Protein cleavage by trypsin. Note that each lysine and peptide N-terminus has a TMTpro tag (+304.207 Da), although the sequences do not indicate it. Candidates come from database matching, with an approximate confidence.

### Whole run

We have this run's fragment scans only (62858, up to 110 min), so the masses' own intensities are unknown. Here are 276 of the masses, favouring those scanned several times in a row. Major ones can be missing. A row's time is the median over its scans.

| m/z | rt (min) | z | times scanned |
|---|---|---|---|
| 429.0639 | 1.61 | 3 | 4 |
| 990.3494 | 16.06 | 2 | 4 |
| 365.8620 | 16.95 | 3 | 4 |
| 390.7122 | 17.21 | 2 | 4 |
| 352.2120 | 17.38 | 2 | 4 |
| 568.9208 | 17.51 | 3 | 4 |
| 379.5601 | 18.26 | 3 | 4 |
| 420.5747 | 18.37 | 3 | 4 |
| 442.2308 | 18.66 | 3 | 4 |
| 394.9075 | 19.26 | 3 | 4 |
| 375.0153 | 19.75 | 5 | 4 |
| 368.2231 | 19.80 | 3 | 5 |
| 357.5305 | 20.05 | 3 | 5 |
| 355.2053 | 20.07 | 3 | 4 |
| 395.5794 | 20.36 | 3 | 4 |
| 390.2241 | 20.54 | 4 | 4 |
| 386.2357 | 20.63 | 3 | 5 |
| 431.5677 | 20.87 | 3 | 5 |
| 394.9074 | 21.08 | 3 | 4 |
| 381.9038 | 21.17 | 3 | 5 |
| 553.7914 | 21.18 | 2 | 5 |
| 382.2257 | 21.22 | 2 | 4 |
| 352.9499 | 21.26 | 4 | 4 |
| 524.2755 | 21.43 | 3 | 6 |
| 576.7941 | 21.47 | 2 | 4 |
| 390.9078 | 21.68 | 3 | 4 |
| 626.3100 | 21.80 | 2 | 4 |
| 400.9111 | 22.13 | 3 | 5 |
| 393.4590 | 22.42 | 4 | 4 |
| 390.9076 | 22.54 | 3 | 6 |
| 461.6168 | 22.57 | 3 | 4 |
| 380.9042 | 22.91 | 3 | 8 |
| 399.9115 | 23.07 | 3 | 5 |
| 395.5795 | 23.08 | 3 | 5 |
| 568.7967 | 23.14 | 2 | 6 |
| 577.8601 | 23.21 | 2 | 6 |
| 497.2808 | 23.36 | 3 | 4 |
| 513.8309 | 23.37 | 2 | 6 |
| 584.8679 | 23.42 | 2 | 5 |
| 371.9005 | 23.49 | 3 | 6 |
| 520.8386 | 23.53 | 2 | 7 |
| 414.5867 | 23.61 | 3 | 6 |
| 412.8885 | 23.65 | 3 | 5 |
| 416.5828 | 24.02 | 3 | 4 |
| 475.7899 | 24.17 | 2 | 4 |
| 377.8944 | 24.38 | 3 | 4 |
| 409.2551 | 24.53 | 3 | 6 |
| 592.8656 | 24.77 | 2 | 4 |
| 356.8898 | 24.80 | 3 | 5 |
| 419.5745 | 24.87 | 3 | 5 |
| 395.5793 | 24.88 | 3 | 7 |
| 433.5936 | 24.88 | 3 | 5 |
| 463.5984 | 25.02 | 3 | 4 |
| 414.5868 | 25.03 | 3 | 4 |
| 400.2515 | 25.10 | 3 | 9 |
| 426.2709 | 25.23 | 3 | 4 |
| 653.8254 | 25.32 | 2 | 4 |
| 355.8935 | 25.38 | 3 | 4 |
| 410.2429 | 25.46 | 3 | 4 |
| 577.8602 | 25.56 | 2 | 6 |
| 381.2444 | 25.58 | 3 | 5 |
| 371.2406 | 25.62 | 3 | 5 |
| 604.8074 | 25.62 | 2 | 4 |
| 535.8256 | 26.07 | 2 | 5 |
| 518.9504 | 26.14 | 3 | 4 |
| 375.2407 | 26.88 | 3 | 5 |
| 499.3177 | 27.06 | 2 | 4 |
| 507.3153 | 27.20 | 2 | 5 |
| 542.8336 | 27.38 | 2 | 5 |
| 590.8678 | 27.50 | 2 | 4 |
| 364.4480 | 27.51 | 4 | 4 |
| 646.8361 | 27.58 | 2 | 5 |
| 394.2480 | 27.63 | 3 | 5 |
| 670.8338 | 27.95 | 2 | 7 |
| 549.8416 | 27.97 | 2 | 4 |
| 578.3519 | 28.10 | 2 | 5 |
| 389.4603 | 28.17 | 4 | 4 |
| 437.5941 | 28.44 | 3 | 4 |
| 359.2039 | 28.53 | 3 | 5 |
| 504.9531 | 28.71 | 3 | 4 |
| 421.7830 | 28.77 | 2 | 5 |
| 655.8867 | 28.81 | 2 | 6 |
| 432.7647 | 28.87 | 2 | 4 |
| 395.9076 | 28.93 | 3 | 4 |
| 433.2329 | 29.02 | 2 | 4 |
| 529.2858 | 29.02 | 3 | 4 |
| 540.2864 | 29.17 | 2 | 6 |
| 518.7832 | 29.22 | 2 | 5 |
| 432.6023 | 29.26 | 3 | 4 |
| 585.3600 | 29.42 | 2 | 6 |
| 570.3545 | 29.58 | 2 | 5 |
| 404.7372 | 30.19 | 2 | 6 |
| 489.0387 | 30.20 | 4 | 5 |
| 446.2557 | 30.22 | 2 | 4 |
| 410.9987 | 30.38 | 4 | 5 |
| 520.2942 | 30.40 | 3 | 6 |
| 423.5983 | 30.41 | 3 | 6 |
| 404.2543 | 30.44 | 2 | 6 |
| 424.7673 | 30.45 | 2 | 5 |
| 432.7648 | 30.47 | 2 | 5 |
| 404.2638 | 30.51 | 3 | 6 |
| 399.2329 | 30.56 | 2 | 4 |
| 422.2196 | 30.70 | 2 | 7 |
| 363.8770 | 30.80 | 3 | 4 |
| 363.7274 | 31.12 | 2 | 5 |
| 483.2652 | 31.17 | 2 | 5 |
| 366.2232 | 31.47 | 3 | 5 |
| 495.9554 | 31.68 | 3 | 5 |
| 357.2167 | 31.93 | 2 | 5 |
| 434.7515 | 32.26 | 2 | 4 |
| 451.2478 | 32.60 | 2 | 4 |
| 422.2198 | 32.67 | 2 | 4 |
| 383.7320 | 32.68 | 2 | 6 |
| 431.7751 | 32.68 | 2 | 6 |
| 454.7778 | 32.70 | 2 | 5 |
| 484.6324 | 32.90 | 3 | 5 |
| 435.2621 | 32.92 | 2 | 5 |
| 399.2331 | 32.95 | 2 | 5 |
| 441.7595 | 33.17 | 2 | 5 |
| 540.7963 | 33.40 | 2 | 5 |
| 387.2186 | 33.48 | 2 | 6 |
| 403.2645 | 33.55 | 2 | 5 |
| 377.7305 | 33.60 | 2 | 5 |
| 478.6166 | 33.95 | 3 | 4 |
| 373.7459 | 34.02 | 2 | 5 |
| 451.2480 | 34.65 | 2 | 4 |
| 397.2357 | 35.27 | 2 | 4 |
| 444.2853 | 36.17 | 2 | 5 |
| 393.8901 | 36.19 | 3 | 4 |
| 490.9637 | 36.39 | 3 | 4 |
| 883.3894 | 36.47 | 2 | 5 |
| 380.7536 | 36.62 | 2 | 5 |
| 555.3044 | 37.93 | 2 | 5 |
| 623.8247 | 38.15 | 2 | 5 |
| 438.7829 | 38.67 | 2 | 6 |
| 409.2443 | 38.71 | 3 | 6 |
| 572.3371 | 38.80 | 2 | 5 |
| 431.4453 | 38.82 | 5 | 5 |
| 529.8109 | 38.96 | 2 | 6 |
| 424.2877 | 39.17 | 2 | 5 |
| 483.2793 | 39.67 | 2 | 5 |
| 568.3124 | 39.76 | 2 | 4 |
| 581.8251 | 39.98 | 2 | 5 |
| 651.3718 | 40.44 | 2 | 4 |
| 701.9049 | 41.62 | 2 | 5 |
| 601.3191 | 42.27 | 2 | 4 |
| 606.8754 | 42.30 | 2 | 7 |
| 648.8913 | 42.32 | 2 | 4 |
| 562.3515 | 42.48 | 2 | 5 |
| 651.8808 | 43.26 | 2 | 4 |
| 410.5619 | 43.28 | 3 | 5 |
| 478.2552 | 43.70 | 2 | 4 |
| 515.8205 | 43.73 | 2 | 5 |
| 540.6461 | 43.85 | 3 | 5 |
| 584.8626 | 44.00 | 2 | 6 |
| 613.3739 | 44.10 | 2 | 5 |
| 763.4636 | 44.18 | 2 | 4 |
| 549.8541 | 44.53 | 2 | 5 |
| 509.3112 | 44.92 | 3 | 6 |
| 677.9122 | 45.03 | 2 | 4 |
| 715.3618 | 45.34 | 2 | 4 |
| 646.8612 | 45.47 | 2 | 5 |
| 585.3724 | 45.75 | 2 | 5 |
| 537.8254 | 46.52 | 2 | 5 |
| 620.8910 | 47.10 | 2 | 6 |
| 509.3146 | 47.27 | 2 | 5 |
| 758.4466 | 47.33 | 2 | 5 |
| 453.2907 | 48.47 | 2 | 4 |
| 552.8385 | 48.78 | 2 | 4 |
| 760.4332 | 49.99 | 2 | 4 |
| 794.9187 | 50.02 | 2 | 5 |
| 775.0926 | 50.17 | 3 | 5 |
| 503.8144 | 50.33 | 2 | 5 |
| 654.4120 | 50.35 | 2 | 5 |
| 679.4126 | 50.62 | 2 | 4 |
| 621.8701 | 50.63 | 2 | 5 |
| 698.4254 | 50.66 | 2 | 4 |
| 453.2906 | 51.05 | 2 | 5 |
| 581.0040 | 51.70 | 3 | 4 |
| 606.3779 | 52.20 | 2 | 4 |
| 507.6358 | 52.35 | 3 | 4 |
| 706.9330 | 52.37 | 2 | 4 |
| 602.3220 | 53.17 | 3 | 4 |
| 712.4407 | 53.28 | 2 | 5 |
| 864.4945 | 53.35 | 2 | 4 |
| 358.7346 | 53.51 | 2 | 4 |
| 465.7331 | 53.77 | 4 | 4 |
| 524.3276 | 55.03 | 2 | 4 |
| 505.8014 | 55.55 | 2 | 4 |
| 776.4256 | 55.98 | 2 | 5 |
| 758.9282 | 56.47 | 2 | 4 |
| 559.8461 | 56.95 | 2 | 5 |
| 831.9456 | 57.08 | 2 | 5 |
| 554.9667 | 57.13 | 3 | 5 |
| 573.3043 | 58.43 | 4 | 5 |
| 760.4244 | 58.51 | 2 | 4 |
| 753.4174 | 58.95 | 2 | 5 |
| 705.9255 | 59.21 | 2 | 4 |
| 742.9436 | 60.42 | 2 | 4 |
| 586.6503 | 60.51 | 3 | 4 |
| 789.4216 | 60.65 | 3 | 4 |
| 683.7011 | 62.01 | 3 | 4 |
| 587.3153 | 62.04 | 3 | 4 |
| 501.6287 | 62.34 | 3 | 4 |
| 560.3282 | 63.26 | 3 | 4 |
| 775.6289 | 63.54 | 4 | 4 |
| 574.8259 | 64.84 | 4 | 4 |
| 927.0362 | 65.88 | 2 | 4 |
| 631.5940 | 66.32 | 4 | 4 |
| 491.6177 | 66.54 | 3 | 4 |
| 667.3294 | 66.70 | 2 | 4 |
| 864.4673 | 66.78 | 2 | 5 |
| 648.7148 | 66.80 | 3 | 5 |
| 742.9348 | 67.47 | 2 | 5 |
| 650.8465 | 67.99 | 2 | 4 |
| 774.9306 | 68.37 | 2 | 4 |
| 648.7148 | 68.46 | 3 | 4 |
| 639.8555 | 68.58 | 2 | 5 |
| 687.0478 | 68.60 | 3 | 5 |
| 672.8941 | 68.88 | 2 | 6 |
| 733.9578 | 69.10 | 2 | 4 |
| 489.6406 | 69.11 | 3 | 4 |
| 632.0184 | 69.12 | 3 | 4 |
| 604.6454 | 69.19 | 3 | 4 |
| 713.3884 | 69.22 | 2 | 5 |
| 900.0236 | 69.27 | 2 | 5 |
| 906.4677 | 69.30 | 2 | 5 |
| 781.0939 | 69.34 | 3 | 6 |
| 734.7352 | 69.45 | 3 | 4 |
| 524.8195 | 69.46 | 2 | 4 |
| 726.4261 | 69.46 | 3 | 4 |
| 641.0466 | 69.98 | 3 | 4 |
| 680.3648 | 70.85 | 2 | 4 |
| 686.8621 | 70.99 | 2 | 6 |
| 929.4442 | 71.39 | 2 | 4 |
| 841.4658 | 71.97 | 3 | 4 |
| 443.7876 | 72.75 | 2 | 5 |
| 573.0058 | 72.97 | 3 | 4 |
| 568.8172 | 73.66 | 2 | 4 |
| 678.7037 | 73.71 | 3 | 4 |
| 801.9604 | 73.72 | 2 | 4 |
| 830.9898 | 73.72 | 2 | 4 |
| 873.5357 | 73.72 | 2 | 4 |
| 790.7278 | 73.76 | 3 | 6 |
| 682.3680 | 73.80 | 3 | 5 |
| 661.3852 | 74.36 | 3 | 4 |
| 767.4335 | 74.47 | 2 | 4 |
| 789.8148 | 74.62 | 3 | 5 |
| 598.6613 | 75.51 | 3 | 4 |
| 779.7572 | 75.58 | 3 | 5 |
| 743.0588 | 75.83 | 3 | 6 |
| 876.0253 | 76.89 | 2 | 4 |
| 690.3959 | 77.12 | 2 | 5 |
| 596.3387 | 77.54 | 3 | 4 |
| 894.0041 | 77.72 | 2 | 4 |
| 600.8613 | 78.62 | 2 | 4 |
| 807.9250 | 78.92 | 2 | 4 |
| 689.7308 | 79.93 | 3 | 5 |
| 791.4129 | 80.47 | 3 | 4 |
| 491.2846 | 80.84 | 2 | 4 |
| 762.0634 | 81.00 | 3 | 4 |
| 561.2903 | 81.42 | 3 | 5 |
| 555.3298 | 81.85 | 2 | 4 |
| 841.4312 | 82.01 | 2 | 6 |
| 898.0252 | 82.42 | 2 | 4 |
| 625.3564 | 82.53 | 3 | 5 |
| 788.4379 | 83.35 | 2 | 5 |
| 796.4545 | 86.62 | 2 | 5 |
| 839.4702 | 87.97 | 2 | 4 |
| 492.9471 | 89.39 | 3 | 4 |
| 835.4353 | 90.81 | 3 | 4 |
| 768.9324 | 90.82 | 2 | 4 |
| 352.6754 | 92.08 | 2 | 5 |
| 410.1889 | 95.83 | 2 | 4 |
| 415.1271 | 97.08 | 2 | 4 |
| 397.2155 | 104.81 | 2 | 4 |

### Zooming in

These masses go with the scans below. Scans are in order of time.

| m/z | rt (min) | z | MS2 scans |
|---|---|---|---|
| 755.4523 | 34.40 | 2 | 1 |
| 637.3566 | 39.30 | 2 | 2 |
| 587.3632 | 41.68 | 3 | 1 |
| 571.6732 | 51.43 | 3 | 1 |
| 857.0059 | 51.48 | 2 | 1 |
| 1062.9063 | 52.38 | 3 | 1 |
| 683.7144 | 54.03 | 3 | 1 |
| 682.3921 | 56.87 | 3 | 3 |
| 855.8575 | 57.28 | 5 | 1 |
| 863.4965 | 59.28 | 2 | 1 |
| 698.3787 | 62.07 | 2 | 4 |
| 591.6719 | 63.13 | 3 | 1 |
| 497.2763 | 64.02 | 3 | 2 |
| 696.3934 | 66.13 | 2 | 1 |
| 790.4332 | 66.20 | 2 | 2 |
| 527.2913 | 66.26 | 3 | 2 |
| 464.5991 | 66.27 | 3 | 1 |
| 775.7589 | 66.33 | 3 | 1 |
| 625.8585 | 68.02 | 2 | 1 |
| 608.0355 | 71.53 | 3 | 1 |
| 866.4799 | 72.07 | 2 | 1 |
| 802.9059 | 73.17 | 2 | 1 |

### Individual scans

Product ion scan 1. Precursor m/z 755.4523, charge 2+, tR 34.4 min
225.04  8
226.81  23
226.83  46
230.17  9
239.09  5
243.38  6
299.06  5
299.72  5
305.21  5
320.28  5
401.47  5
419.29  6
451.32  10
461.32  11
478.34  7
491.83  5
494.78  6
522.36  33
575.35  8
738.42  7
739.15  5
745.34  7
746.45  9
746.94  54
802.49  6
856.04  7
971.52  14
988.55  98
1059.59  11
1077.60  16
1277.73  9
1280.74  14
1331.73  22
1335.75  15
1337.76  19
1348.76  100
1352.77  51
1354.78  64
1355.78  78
Fragment ions: b6 = 988.55, precursor-NH3++ = 746.94, y2 = 522.36, b6-NH3 = 971.52, b1 = 461.32, b7 = 1059.59, y1 = 451.32, precursor-H2O++ = 746.45, b2 = 575.35, b6++ = 494.78, b4 = 802.49, whole tag = 305.21
Possible peptides: {"RNINADAK": 0.95}

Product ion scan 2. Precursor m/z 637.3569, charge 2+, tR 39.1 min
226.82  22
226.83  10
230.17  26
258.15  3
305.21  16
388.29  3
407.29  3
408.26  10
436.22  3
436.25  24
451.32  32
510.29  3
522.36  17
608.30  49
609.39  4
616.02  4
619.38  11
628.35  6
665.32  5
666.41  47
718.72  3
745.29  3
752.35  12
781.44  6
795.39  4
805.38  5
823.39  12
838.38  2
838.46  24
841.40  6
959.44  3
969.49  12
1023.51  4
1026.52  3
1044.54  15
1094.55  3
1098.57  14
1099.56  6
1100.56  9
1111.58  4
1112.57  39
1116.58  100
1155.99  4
Fragment ions: b3 = 608.30, y4 = 666.41, y1 = 451.32, b1 = 436.25, y6 = 838.46, y2 = 522.36, whole tag = 305.21, b5 = 752.35, b6 = 823.39, a1 = 408.26, precursor-H2O++ = 628.35, y5 = 781.44, b6-H2O = 805.38, b4 = 665.32, y3 = 609.39
Possible peptides: {"MGN[Deamidated]GSAK": 0.99}

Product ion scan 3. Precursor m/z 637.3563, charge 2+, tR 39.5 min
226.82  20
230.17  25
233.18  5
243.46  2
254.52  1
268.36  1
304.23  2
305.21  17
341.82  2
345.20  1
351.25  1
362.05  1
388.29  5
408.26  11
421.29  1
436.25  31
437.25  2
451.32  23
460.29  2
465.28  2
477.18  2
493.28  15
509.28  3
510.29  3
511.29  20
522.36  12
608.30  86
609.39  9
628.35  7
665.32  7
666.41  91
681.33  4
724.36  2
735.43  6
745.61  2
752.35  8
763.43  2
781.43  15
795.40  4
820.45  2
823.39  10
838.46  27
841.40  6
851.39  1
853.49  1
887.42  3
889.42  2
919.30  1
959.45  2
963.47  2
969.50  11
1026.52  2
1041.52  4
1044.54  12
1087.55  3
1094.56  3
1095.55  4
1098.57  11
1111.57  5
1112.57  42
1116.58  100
The same precursor as scan 2 and at about the same time. The peaks in common include that scan's b5, b6, y1, y2, y3, y4, y5 and y6.
Fragment ions: y4 = 666.41, b3 = 608.30, b1 = 436.25, y6 = 838.46, y1 = 451.32, whole tag = 305.21, y5 = 781.43, b2 = 493.28, y2 = 522.36, a1 = 408.26, b6 = 823.39, y3 = 609.39, b5 = 752.35, precursor-H2O++ = 628.35, b4 = 665.32, a6 = 795.40, a5 = 724.36, y6-H2O = 820.45, a2 = 465.28, y5-H2O = 763.43
Possible peptides: {"MGN[Deamidated]GSAK": 0.99}

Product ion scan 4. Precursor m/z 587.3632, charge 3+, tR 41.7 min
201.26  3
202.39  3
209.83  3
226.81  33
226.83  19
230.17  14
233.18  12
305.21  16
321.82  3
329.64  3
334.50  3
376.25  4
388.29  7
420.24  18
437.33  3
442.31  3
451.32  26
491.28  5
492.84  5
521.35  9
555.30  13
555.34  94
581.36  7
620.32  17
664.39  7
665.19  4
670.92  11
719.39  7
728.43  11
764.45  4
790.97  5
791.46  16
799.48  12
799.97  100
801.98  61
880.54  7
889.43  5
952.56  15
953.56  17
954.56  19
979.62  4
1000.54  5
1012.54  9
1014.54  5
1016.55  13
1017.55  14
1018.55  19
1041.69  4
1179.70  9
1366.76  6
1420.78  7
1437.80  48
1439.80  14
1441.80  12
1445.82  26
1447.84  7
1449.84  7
Fragment ions: y1 = 451.32, b1 = 420.24, b3 = 620.32, whole tag = 305.21, y7++ = 670.92, y4++ = 521.35, b4 = 719.39, precursor-H2O+++ = 581.36, precursor++ = 880.54, b2 = 491.28, y3++ = 492.84, y4 = 1041.69, y2++ = 442.31
Possible peptides: {"DAEVGTKK": 0.90}

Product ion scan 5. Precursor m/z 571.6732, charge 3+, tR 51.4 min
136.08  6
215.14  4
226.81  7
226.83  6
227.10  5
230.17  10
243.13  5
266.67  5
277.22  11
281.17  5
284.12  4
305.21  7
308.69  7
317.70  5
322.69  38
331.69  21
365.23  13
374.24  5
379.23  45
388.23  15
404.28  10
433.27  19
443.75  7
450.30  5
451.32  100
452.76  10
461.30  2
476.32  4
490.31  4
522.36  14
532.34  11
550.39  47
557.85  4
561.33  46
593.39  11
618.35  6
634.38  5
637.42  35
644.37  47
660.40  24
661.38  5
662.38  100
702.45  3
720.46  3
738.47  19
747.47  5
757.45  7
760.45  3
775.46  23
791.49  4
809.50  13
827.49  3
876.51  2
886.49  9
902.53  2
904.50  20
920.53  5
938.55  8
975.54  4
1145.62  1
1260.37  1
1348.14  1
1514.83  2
Fragment ions: b4 = 662.38, y1 = 451.32, y2 = 550.39, b4-H2O = 644.37, b3 = 561.33, y3 = 637.42, b5 = 775.46, b6 = 904.50, y4 = 738.47, b2 = 433.27, y5 = 809.50, b6-H2O = 886.49, y6 = 938.55, b5-H2O = 757.45, whole tag = 305.21, IE internal = 243.13, a5 = 747.47, a4 = 634.38, y6-H2O = 920.53, b7 = 975.54, TI internal = 215.14, y5-H2O = 791.49, y4-H2O = 720.46, a6 = 876.51, b9-H2O = 1145.62
Possible peptides: {"GAQTIEATSVK": 0.99}

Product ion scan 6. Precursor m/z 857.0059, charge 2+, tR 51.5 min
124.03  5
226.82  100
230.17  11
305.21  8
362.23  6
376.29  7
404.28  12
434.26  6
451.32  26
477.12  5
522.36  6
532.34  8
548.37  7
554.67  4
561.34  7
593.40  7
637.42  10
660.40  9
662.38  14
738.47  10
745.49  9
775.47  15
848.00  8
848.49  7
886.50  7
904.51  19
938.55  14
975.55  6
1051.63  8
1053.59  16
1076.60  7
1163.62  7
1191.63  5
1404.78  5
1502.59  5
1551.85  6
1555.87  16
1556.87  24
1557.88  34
The same neutral mass as scan 5, at another charge and at about the same time. The peaks in common include scan 5's b4, b5, b6, b7, y1, y3, y4 and y6.
Fragment ions: y1 = 451.32, b6 = 904.51, b5 = 775.47, y6 = 938.55, b4 = 662.38, y4 = 738.47, y3 = 637.42, precursor-H2O++ = 848.00, whole tag = 305.21, y7 = 1051.63, b3 = 561.34, b8 = 1076.60, b9 = 1163.62, precursor-NH3++ = 848.49, b6-H2O = 886.50, b7 = 975.55, b1 = 362.23
Possible peptides: {"GAQTIEATSVK": 0.99}

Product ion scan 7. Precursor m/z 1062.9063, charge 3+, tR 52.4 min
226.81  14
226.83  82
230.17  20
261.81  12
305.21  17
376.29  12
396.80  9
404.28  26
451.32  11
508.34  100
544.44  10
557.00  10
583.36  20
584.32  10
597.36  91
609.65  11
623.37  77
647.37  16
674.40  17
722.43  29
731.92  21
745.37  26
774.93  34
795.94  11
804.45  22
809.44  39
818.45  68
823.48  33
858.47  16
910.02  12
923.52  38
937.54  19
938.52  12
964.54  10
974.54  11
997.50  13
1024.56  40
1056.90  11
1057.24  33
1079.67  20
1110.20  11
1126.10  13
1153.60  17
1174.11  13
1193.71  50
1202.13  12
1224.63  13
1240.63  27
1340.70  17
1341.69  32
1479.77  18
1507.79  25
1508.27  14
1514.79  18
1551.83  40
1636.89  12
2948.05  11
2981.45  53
Fragment ions: y2 = 508.34, b5++ = 597.36, y3 = 623.37, b10++ = 818.45, b5 = 1193.71, y7 = 1024.56, y12 = 1551.83, b10-H2O++ = 809.44, b12++ = 923.52, b9++ = 774.93, y5 = 823.48, precursor-NH3+++ = 1057.24, y10 = 1341.69, y4 = 722.43, y9 = 1240.63, b1 = 404.28, b4 = 1079.67, y6 = 937.54, b7++ = 674.40, whole tag = 305.21, y8 = 1153.60, b3 = 647.37, b11-NH3++ = 858.47, y17++ = 997.50, b17-NH3++ = 1174.11, b18-NH3++ = 1224.63, a1 = 376.29, precursor-H2O+++ = 1056.90, y1 = 451.32
Possible peptides: {"VENKNPGNSSPITSESNTVDGK": 0.99}

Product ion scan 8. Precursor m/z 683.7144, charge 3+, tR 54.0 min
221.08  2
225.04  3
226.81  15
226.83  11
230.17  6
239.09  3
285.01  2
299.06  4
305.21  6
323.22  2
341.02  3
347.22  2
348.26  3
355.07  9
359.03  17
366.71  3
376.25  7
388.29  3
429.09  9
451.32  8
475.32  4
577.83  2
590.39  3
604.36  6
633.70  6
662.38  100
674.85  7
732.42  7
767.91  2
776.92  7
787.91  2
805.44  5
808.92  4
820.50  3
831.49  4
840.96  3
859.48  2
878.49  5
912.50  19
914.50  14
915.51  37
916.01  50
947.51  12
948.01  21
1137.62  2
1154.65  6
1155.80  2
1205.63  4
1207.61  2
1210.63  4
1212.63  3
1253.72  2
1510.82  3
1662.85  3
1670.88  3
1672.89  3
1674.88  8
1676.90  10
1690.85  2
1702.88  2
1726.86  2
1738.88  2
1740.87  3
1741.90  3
Fragment ions: precursor-CH4SO+++ = 662.38, y1 = 451.32, b1 = 376.25, b4 = 732.42, b3 = 604.36, y7-CH4SO = 1154.65, whole tag = 305.21, b2 = 475.32, b5 = 831.49, a1 = 348.26, y2-NH3 = 590.39, y10-CH4SO = 1510.82, y10++ = 787.91, y8-CH4SO = 1253.72
Possible peptides: {"AVEQVSTEM[Oxidation]FRK": 0.90}

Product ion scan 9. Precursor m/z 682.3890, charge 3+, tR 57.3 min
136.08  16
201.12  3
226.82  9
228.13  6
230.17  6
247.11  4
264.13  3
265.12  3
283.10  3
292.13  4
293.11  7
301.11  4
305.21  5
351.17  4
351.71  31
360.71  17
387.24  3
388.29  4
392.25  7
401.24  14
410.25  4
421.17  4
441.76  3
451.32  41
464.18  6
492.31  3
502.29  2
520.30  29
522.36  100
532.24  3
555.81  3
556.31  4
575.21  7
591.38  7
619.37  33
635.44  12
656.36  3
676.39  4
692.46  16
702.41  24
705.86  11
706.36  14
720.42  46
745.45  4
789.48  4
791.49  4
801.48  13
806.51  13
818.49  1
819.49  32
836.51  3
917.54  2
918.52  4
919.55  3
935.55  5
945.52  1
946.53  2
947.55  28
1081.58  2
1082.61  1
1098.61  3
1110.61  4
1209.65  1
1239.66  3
Fragment ions: y2 = 522.36, b4 = 720.42, y1 = 451.32, b3 = 619.37, b5 = 819.49, b2 = 520.30, b6 = 947.55, b4-H2O = 702.41, imm. Y = 136.08, y4 = 692.46, y5 = 806.51, b5-H2O = 801.48, y3 = 635.44, b1 = 392.25, a3 = 591.38, YE internal = 293.11, YENG internal = 464.18, QV internal = 228.13, whole tag = 305.21, y6 = 935.55, precursor-H2O+++ = 676.39, a5 = 791.49, ENG internal = 301.11, QY internal = 292.13, y6-NH3 = 918.52, QYE internal = 421.17, b7 = 1110.61, y5-NH3 = 789.48, a6 = 919.55, ENG-H2O internal = 283.10, QY-CO internal = 264.13, YE-CO internal = 265.12, y7 = 1098.61, a2 = 492.31, VT internal = 201.12, b8 = 1239.66, b2-H2O = 502.29, y6-H2O = 917.54, y7-NH3 = 1081.58, y8-NH3 = 1209.65
Possible peptides: {"SQVTVQYENGIAK": 0.99}

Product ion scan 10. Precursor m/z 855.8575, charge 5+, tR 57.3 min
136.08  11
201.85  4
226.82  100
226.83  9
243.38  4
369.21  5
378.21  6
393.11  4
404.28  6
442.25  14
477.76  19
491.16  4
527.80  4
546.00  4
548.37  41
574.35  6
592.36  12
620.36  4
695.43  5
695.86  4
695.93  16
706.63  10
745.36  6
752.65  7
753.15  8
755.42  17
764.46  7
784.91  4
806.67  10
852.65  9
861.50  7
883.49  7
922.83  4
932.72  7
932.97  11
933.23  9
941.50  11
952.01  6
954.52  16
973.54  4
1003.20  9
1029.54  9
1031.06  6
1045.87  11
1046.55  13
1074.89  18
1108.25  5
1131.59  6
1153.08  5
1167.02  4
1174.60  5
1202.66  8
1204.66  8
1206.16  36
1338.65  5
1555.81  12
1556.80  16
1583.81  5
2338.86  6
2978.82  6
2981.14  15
Fragment ions: y2 = 548.37, y25+++ = 1074.89, b4 = 755.42, b6 = 954.52, y7++ = 695.93, b3 = 592.36, y20+++ = 941.50, imm. Y = 136.08, y24+++ = 1045.87, y22+++ = 1003.20, b5 = 883.49, y5 = 861.50, y27+++ = 1131.59, b3-H2O = 574.35, b1 = 404.28
Possible peptides: {"VSTYQAVSGAGQGGHDELIEQTTNHPKPTDPK": 0.90}

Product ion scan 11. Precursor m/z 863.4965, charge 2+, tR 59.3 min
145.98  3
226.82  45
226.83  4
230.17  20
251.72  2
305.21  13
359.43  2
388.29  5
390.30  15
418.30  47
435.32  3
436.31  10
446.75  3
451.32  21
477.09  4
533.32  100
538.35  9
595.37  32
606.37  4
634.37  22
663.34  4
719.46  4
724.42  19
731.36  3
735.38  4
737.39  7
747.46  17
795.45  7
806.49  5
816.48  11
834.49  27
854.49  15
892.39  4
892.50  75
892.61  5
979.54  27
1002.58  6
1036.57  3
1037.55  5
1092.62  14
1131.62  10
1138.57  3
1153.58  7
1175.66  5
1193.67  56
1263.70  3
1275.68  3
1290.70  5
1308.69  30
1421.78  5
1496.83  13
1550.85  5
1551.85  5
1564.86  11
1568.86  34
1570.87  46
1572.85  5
Fragment ions: b2 = 533.32, y6 = 892.50, y9 = 1193.67, b1 = 418.30, y3 = 595.37, y10 = 1308.69, b5 = 834.49, y7 = 979.54, b3 = 634.37, y1 = 451.32, y4 = 724.42, b4 = 747.46, a1 = 390.30, precursor-H2O++ = 854.49, y8 = 1092.62, whole tag = 305.21, b5-H2O = 816.48, b8 = 1131.62, y2 = 538.35, y5 = 795.45, b7 = 1002.58, y9-H2O = 1175.66, a5 = 806.49, a4 = 719.46, a3 = 606.37, y6++ = 446.75, b10 = 1275.68
Possible peptides: {"LN[Deamidated]TLSPAEGSK": 0.99}

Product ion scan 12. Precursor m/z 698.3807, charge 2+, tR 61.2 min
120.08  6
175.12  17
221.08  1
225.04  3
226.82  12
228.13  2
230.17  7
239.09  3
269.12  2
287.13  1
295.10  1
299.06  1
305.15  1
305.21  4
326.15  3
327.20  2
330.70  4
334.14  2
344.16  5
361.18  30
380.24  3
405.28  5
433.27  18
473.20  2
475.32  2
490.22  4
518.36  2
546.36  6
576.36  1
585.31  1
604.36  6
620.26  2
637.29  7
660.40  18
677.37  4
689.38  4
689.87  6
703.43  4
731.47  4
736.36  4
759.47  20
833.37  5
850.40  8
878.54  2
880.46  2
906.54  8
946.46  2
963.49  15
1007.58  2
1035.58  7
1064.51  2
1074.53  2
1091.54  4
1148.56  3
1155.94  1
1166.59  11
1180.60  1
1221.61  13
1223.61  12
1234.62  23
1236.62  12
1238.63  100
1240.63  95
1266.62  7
Fragment ions: y3 = 361.18, b4 = 759.47, b3 = 660.40, b1 = 433.27, y1 = 175.12, y8 = 963.49, y7 = 850.40, b5 = 906.54, b6 = 1035.58, y5 = 637.29, b2 = 546.36, imm. F = 120.08, precursor-NH3++ = 689.87, y3-NH3 = 344.16, a1 = 405.28, y7-NH3 = 833.37, a4 = 731.47, y6 = 736.36, y4 = 490.22, precursor-H2O++ = 689.38, whole tag = 305.21, y4-NH3 = 473.20, y5-NH3 = 620.26, FEG internal = 334.14, y8-NH3 = 946.46, a2 = 518.36, a6 = 1007.58, LNV internal = 327.20, a5 = 878.54, y2-NH3 = 287.13
Possible peptides: {"QLNVFEGER": 0.99}

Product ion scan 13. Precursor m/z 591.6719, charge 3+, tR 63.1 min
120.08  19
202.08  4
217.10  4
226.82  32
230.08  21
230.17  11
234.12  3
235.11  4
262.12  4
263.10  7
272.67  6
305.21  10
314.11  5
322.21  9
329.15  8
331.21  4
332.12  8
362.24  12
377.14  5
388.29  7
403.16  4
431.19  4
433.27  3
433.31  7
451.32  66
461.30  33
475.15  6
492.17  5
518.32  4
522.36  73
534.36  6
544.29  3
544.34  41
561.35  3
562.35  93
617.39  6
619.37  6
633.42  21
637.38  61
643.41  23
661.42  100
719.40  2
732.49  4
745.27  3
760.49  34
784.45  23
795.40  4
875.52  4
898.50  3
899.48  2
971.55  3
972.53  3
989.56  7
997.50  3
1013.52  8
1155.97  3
Fragment ions: b4 = 661.42, b3 = 562.35, y2 = 522.36, y1 = 451.32, y3 = 637.38, b3-H2O = 544.34, b5 = 760.49, b2 = 461.30, y4 = 784.45, b4-H2O = 643.41, N[Deamidated]N internal = 230.08, a4 = 633.42, imm. F = 120.08, b1 = 362.24, whole tag = 305.21, VN[Deamidated]N internal = 329.15, y6 = 1013.52, a2 = 433.31, FD internal = 263.10, b7 = 989.56, y3-H2O = 619.37, a3 = 534.36, N[Deamidated]NF internal = 377.14, N[Deamidated]NFD internal = 492.17, NF internal = 262.12, FD-CO internal = 235.11, N[Deamidated]N-CO internal = 202.08, a5 = 732.49, b6 = 875.52, NF-CO internal = 234.12, y5 = 898.50, b7-NH3 = 972.53, b7-H2O = 971.55
Possible peptides: {"GVTVVN[Deamidated]NFDAK": 0.90, "GVTVVNN[Deamidated]FDAK": 0.10}
Localization is not certain.

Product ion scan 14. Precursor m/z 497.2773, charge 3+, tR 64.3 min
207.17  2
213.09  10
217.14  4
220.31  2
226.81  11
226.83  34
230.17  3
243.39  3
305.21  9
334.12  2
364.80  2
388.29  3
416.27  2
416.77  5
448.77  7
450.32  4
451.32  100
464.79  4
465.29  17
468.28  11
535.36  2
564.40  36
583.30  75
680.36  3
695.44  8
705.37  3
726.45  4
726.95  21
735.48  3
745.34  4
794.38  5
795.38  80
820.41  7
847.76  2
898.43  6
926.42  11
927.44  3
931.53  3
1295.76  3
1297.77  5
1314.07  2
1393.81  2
Fragment ions: y1 = 451.32, b4 = 795.38, b2 = 583.30, y2 = 564.40, b1 = 468.28, b5 = 926.42, DP internal = 213.09, whole tag = 305.21, y3 = 695.44, a5 = 898.43, b3 = 680.36
Possible peptides: {"YDPDMLK": 0.99}

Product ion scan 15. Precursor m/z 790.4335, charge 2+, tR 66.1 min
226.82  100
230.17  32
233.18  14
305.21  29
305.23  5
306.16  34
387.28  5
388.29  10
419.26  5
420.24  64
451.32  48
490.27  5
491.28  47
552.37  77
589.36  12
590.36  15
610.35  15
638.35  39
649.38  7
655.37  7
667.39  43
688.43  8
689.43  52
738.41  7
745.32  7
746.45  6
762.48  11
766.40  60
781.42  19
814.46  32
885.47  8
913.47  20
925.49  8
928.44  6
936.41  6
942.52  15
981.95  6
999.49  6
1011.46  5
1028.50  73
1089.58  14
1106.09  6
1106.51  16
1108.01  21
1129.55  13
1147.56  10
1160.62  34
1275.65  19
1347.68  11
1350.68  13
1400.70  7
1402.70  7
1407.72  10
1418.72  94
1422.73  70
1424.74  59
Fragment ions: y2 = 552.37, b6 = 1028.50, b1 = 420.24, b4 = 766.40, y1 = 451.32, b2 = 491.28, y3 = 667.39, b3 = 638.35, y7 = 1160.62, y4 = 814.46, whole tag = 305.21, b5 = 913.47, precursor-H2O++ = 781.42, a3 = 610.35, y5 = 942.52, y6 = 1089.58, b7 = 1129.55, y5-NH3 = 925.49, a5 = 885.47, y3-H2O = 649.38, a4 = 738.41, b6-NH3 = 1011.46
Possible peptides: {"DAFQFDTK": 0.99}

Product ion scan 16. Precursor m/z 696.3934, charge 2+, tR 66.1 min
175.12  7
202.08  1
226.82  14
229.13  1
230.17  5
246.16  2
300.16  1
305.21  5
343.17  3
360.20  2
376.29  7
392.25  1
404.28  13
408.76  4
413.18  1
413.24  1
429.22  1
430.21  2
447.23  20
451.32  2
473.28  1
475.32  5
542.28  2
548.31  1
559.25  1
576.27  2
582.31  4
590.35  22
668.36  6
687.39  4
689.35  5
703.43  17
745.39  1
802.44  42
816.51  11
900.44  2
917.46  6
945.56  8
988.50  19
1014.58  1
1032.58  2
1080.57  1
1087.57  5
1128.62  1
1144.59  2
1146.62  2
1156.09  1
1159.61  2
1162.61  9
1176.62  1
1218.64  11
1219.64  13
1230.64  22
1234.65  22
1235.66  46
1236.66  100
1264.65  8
Fragment ions: y7 = 802.44, b3 = 590.35, y4 = 447.23, y9 = 988.50, b4 = 703.43, b1 = 404.28, b5 = 816.51, b6 = 945.56, y1 = 175.12, a1 = 376.29, y8 = 917.46, whole tag = 305.21, b2 = 475.32, y6 = 689.35, precursor-H2O++ = 687.39, y3-NH3 = 343.17, y5 = 576.27, y8-NH3 = 900.44, y4-NH3 = 430.21, y2 = 246.16, b7 = 1032.58, b8 = 1146.62, y3 = 360.20, b7-H2O = 1014.58, y5-NH3 = 559.25, y2-NH3 = 229.13, ADIL internal = 413.24, b8-H2O = 1128.62, y4-H2O = 429.22, ADI internal = 300.16, SN internal = 202.08
Possible peptides: {"VADILESNAR": 0.99}

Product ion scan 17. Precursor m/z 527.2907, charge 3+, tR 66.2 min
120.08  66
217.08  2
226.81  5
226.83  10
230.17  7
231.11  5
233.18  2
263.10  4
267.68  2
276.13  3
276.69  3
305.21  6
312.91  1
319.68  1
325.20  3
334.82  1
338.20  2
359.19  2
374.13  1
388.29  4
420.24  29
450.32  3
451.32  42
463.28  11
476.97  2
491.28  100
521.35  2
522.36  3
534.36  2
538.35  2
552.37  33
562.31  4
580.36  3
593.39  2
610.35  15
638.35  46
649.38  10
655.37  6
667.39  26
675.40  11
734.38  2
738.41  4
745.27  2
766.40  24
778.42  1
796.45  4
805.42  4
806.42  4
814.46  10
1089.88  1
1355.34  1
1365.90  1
The same neutral mass as scan 15, at another charge and at about the same time. Recurring here: scan 15's b1, b2, b3, b4, y1, y2, y3 and y4.
Fragment ions: b2 = 491.28, imm. F = 120.08, b3 = 638.35, y1 = 451.32, y2 = 552.37, b1 = 420.24, y3 = 667.39, b4 = 766.40, a3 = 610.35, a2 = 463.28, y4 = 814.46, y3-H2O = 649.38, whole tag = 305.21, a4 = 738.41, FD internal = 263.10, y4-H2O = 796.45, y3-H2O++ = 325.20, y2++ = 276.69, FQ internal = 276.13, y2-H2O = 534.36, DT internal = 217.08, y2-H2O++ = 267.68
Possible peptides: {"DAFQFDTK": 0.99}

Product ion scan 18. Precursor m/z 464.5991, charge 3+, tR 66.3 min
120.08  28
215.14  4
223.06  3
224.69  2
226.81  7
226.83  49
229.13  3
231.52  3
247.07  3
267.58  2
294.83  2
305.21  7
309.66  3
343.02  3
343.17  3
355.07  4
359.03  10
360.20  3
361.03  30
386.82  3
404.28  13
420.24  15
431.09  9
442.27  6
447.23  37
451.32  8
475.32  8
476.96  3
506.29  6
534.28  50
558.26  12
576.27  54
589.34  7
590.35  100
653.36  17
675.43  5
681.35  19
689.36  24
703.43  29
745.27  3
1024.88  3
The same neutral mass as scan 16, in a different charge state and at about the same time. Recurring here: that scan's b1, b2, b3, b4, y3, y4, y5 and y6.
Fragment ions: b3 = 590.35, y5 = 576.27, y4 = 447.23, b4 = 703.43, y6 = 689.36, b1 = 404.28, y5-H2O = 558.26, b2 = 475.32, whole tag = 305.21, a4 = 675.43, y3-NH3 = 343.17, y2-NH3 = 229.13, y3 = 360.20
Possible peptides: {"VADILESNAR": 0.99}

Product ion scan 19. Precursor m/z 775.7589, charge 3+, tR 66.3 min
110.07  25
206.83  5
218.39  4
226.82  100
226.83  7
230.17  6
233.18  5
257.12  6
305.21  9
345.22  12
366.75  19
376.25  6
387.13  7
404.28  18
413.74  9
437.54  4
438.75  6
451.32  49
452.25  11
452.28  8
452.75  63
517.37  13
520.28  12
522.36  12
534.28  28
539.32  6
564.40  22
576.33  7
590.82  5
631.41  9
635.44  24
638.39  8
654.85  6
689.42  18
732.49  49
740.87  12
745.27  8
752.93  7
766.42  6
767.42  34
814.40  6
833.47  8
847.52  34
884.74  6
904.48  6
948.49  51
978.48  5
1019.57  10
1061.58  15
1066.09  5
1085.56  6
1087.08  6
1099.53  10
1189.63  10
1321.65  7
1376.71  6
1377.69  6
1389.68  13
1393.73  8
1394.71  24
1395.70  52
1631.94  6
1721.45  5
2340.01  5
Fragment ions: b6 = 948.49, y1 = 451.32, y4 = 732.49, y3 = 635.44, y2 = 564.40, y4++ = 366.75, b1 = 404.28, b7 = 1061.58, b2 = 517.37, b8 = 1189.63, whole tag = 305.21, b3 = 631.41, b5 = 833.47
Possible peptides: {"VLNSDDIQQM[Oxidation]EPALK": 0.99}
Probably co-isolated: AYVEHYIQGDPDLAK, 3+, precursor 776.42. Ions: y2 = 522.36, b2 = 539.32, b3 = 638.39, b4 = 767.42, y5 = 847.52, b5 = 904.48, y7 = 1019.57

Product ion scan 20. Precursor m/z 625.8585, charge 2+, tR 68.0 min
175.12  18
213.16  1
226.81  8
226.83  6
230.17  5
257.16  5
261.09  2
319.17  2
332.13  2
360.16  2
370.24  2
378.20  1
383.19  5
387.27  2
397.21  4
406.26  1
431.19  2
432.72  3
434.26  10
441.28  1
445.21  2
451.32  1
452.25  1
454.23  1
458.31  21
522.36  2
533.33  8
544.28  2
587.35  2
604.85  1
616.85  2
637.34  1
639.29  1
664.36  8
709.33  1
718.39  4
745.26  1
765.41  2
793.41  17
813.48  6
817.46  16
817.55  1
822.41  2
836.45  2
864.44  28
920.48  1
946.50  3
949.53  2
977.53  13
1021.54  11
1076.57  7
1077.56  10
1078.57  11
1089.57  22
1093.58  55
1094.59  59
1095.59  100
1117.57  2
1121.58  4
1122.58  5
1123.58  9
Fragment ions: b5 = 864.44, y4 = 458.31, y1 = 175.12, b4 = 793.41, y7 = 817.46, b6 = 977.53, b1 = 434.26, b2 = 533.33, b3 = 664.36, y2-NH3 = 257.16, y6 = 718.39, a4 = 765.41, VME internal = 360.16, y3-NH3 = 370.24, VMEA internal = 431.19, y5 = 587.35, MEA internal = 332.13, precursor-H2O++ = 616.85, MEAL internal = 445.21, a6 = 949.53, y3 = 387.27, a5 = 836.45, a1 = 406.26, y4-NH3 = 441.28
Possible peptides: {"EVMEALVR": 0.99}

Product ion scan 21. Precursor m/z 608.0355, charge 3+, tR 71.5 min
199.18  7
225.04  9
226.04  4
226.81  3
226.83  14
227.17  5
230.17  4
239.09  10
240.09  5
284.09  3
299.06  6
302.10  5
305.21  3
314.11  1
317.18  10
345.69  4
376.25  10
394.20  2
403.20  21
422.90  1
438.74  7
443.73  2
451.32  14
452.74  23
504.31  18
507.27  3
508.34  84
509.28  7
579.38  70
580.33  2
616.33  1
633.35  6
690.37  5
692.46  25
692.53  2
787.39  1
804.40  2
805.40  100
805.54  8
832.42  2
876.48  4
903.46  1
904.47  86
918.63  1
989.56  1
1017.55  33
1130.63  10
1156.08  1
Fragment ions: b5 = 805.40, b6 = 904.47, y2 = 508.34, y3 = 579.38, b7 = 1017.55, y4 = 692.46, b2 = 504.31, y1 = 451.32, b8 = 1130.63, b1 = 376.25, y5 = 805.54, IL-CO internal = 199.18, b3 = 633.35, IL internal = 227.17, EGD internal = 302.10, b4 = 690.37, a6 = 876.48, whole tag = 305.21, EGD-H2O internal = 284.09, y6 = 918.63, a7 = 989.56, b3-NH3 = 616.33, b5-H2O = 787.39
Possible peptides: {"AQEGDVILIAGK": 0.99}

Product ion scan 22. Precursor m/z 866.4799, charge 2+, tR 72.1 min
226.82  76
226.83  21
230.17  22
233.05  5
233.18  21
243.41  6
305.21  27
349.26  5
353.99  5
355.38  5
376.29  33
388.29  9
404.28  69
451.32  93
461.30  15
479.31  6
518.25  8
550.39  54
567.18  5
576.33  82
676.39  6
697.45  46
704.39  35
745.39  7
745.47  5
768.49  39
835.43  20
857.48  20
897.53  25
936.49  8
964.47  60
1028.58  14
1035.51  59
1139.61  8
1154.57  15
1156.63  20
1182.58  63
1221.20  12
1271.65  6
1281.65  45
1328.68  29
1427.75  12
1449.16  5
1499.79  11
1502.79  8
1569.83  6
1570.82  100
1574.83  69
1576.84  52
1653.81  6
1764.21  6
Fragment ions: y1 = 451.32, b3 = 576.33, b1 = 404.28, b8 = 1182.58, b6 = 964.47, b7 = 1035.51, y2 = 550.39, y3 = 697.45, b9 = 1281.65, y4 = 768.49, b4 = 704.39, a1 = 376.29, y9 = 1328.68, whole tag = 305.21, y5 = 897.53, y7 = 1156.63, b5 = 835.43, precursor-H2O++ = 857.48, a8 = 1154.57, b2 = 461.30, y6 = 1028.58, y7-NH3 = 1139.61, y8 = 1271.65
Possible peptides: {"VGDQMEAFVK": 0.99}

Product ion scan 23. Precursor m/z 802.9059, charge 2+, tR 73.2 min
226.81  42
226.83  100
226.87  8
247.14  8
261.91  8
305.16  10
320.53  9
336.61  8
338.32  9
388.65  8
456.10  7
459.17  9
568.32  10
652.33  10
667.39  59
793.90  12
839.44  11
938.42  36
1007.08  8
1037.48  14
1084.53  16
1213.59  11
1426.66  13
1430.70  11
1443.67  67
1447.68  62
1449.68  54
Fragment ions: y5 = 667.39, b6 = 938.42, y9 = 1084.53, b7 = 1037.48, precursor-H2O++ = 793.90, y7 = 839.44, y10 = 1213.59, b10 = 1430.70, y4 = 568.32, b3 = 652.33, y2-NH3 = 305.16
Possible peptides: {"SEMNGDVVFFR": 0.99}

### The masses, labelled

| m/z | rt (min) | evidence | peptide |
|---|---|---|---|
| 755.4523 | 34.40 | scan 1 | RNINADAK |
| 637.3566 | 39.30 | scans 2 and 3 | MGN[Deamidated]GSAK |
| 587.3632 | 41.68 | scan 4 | DAEVGTKK |
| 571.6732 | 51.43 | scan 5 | GAQTIEATSVK |
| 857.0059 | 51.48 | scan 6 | GAQTIEATSVK |
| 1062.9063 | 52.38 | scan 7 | VENKNPGNSSPITSESNTVDGK |
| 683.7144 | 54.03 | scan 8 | AVEQVSTEM[Oxidation]FRK |
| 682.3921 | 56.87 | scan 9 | SQVTVQYENGIAK |
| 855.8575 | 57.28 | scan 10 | VSTYQAVSGAGQGGHDELIEQTTNHPKPTDPK |
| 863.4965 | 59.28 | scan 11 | LN[Deamidated]TLSPAEGSK |
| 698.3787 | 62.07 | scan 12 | QLNVFEGER |
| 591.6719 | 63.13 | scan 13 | GVTVVN[Deamidated]NFDAK (site uncertain) |
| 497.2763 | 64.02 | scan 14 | YDPDMLK |
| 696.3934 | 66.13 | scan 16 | VADILESNAR |
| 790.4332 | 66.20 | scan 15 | DAFQFDTK |
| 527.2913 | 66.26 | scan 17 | DAFQFDTK |
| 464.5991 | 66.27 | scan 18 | VADILESNAR |
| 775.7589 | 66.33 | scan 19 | VLNSDDIQQM[Oxidation]EPALK |
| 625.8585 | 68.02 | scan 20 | EVMEALVR |
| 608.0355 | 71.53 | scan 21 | AQEGDVILIAGK |
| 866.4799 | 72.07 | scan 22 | VGDQMEAFVK |
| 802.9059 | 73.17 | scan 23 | SEMNGDVVFFR |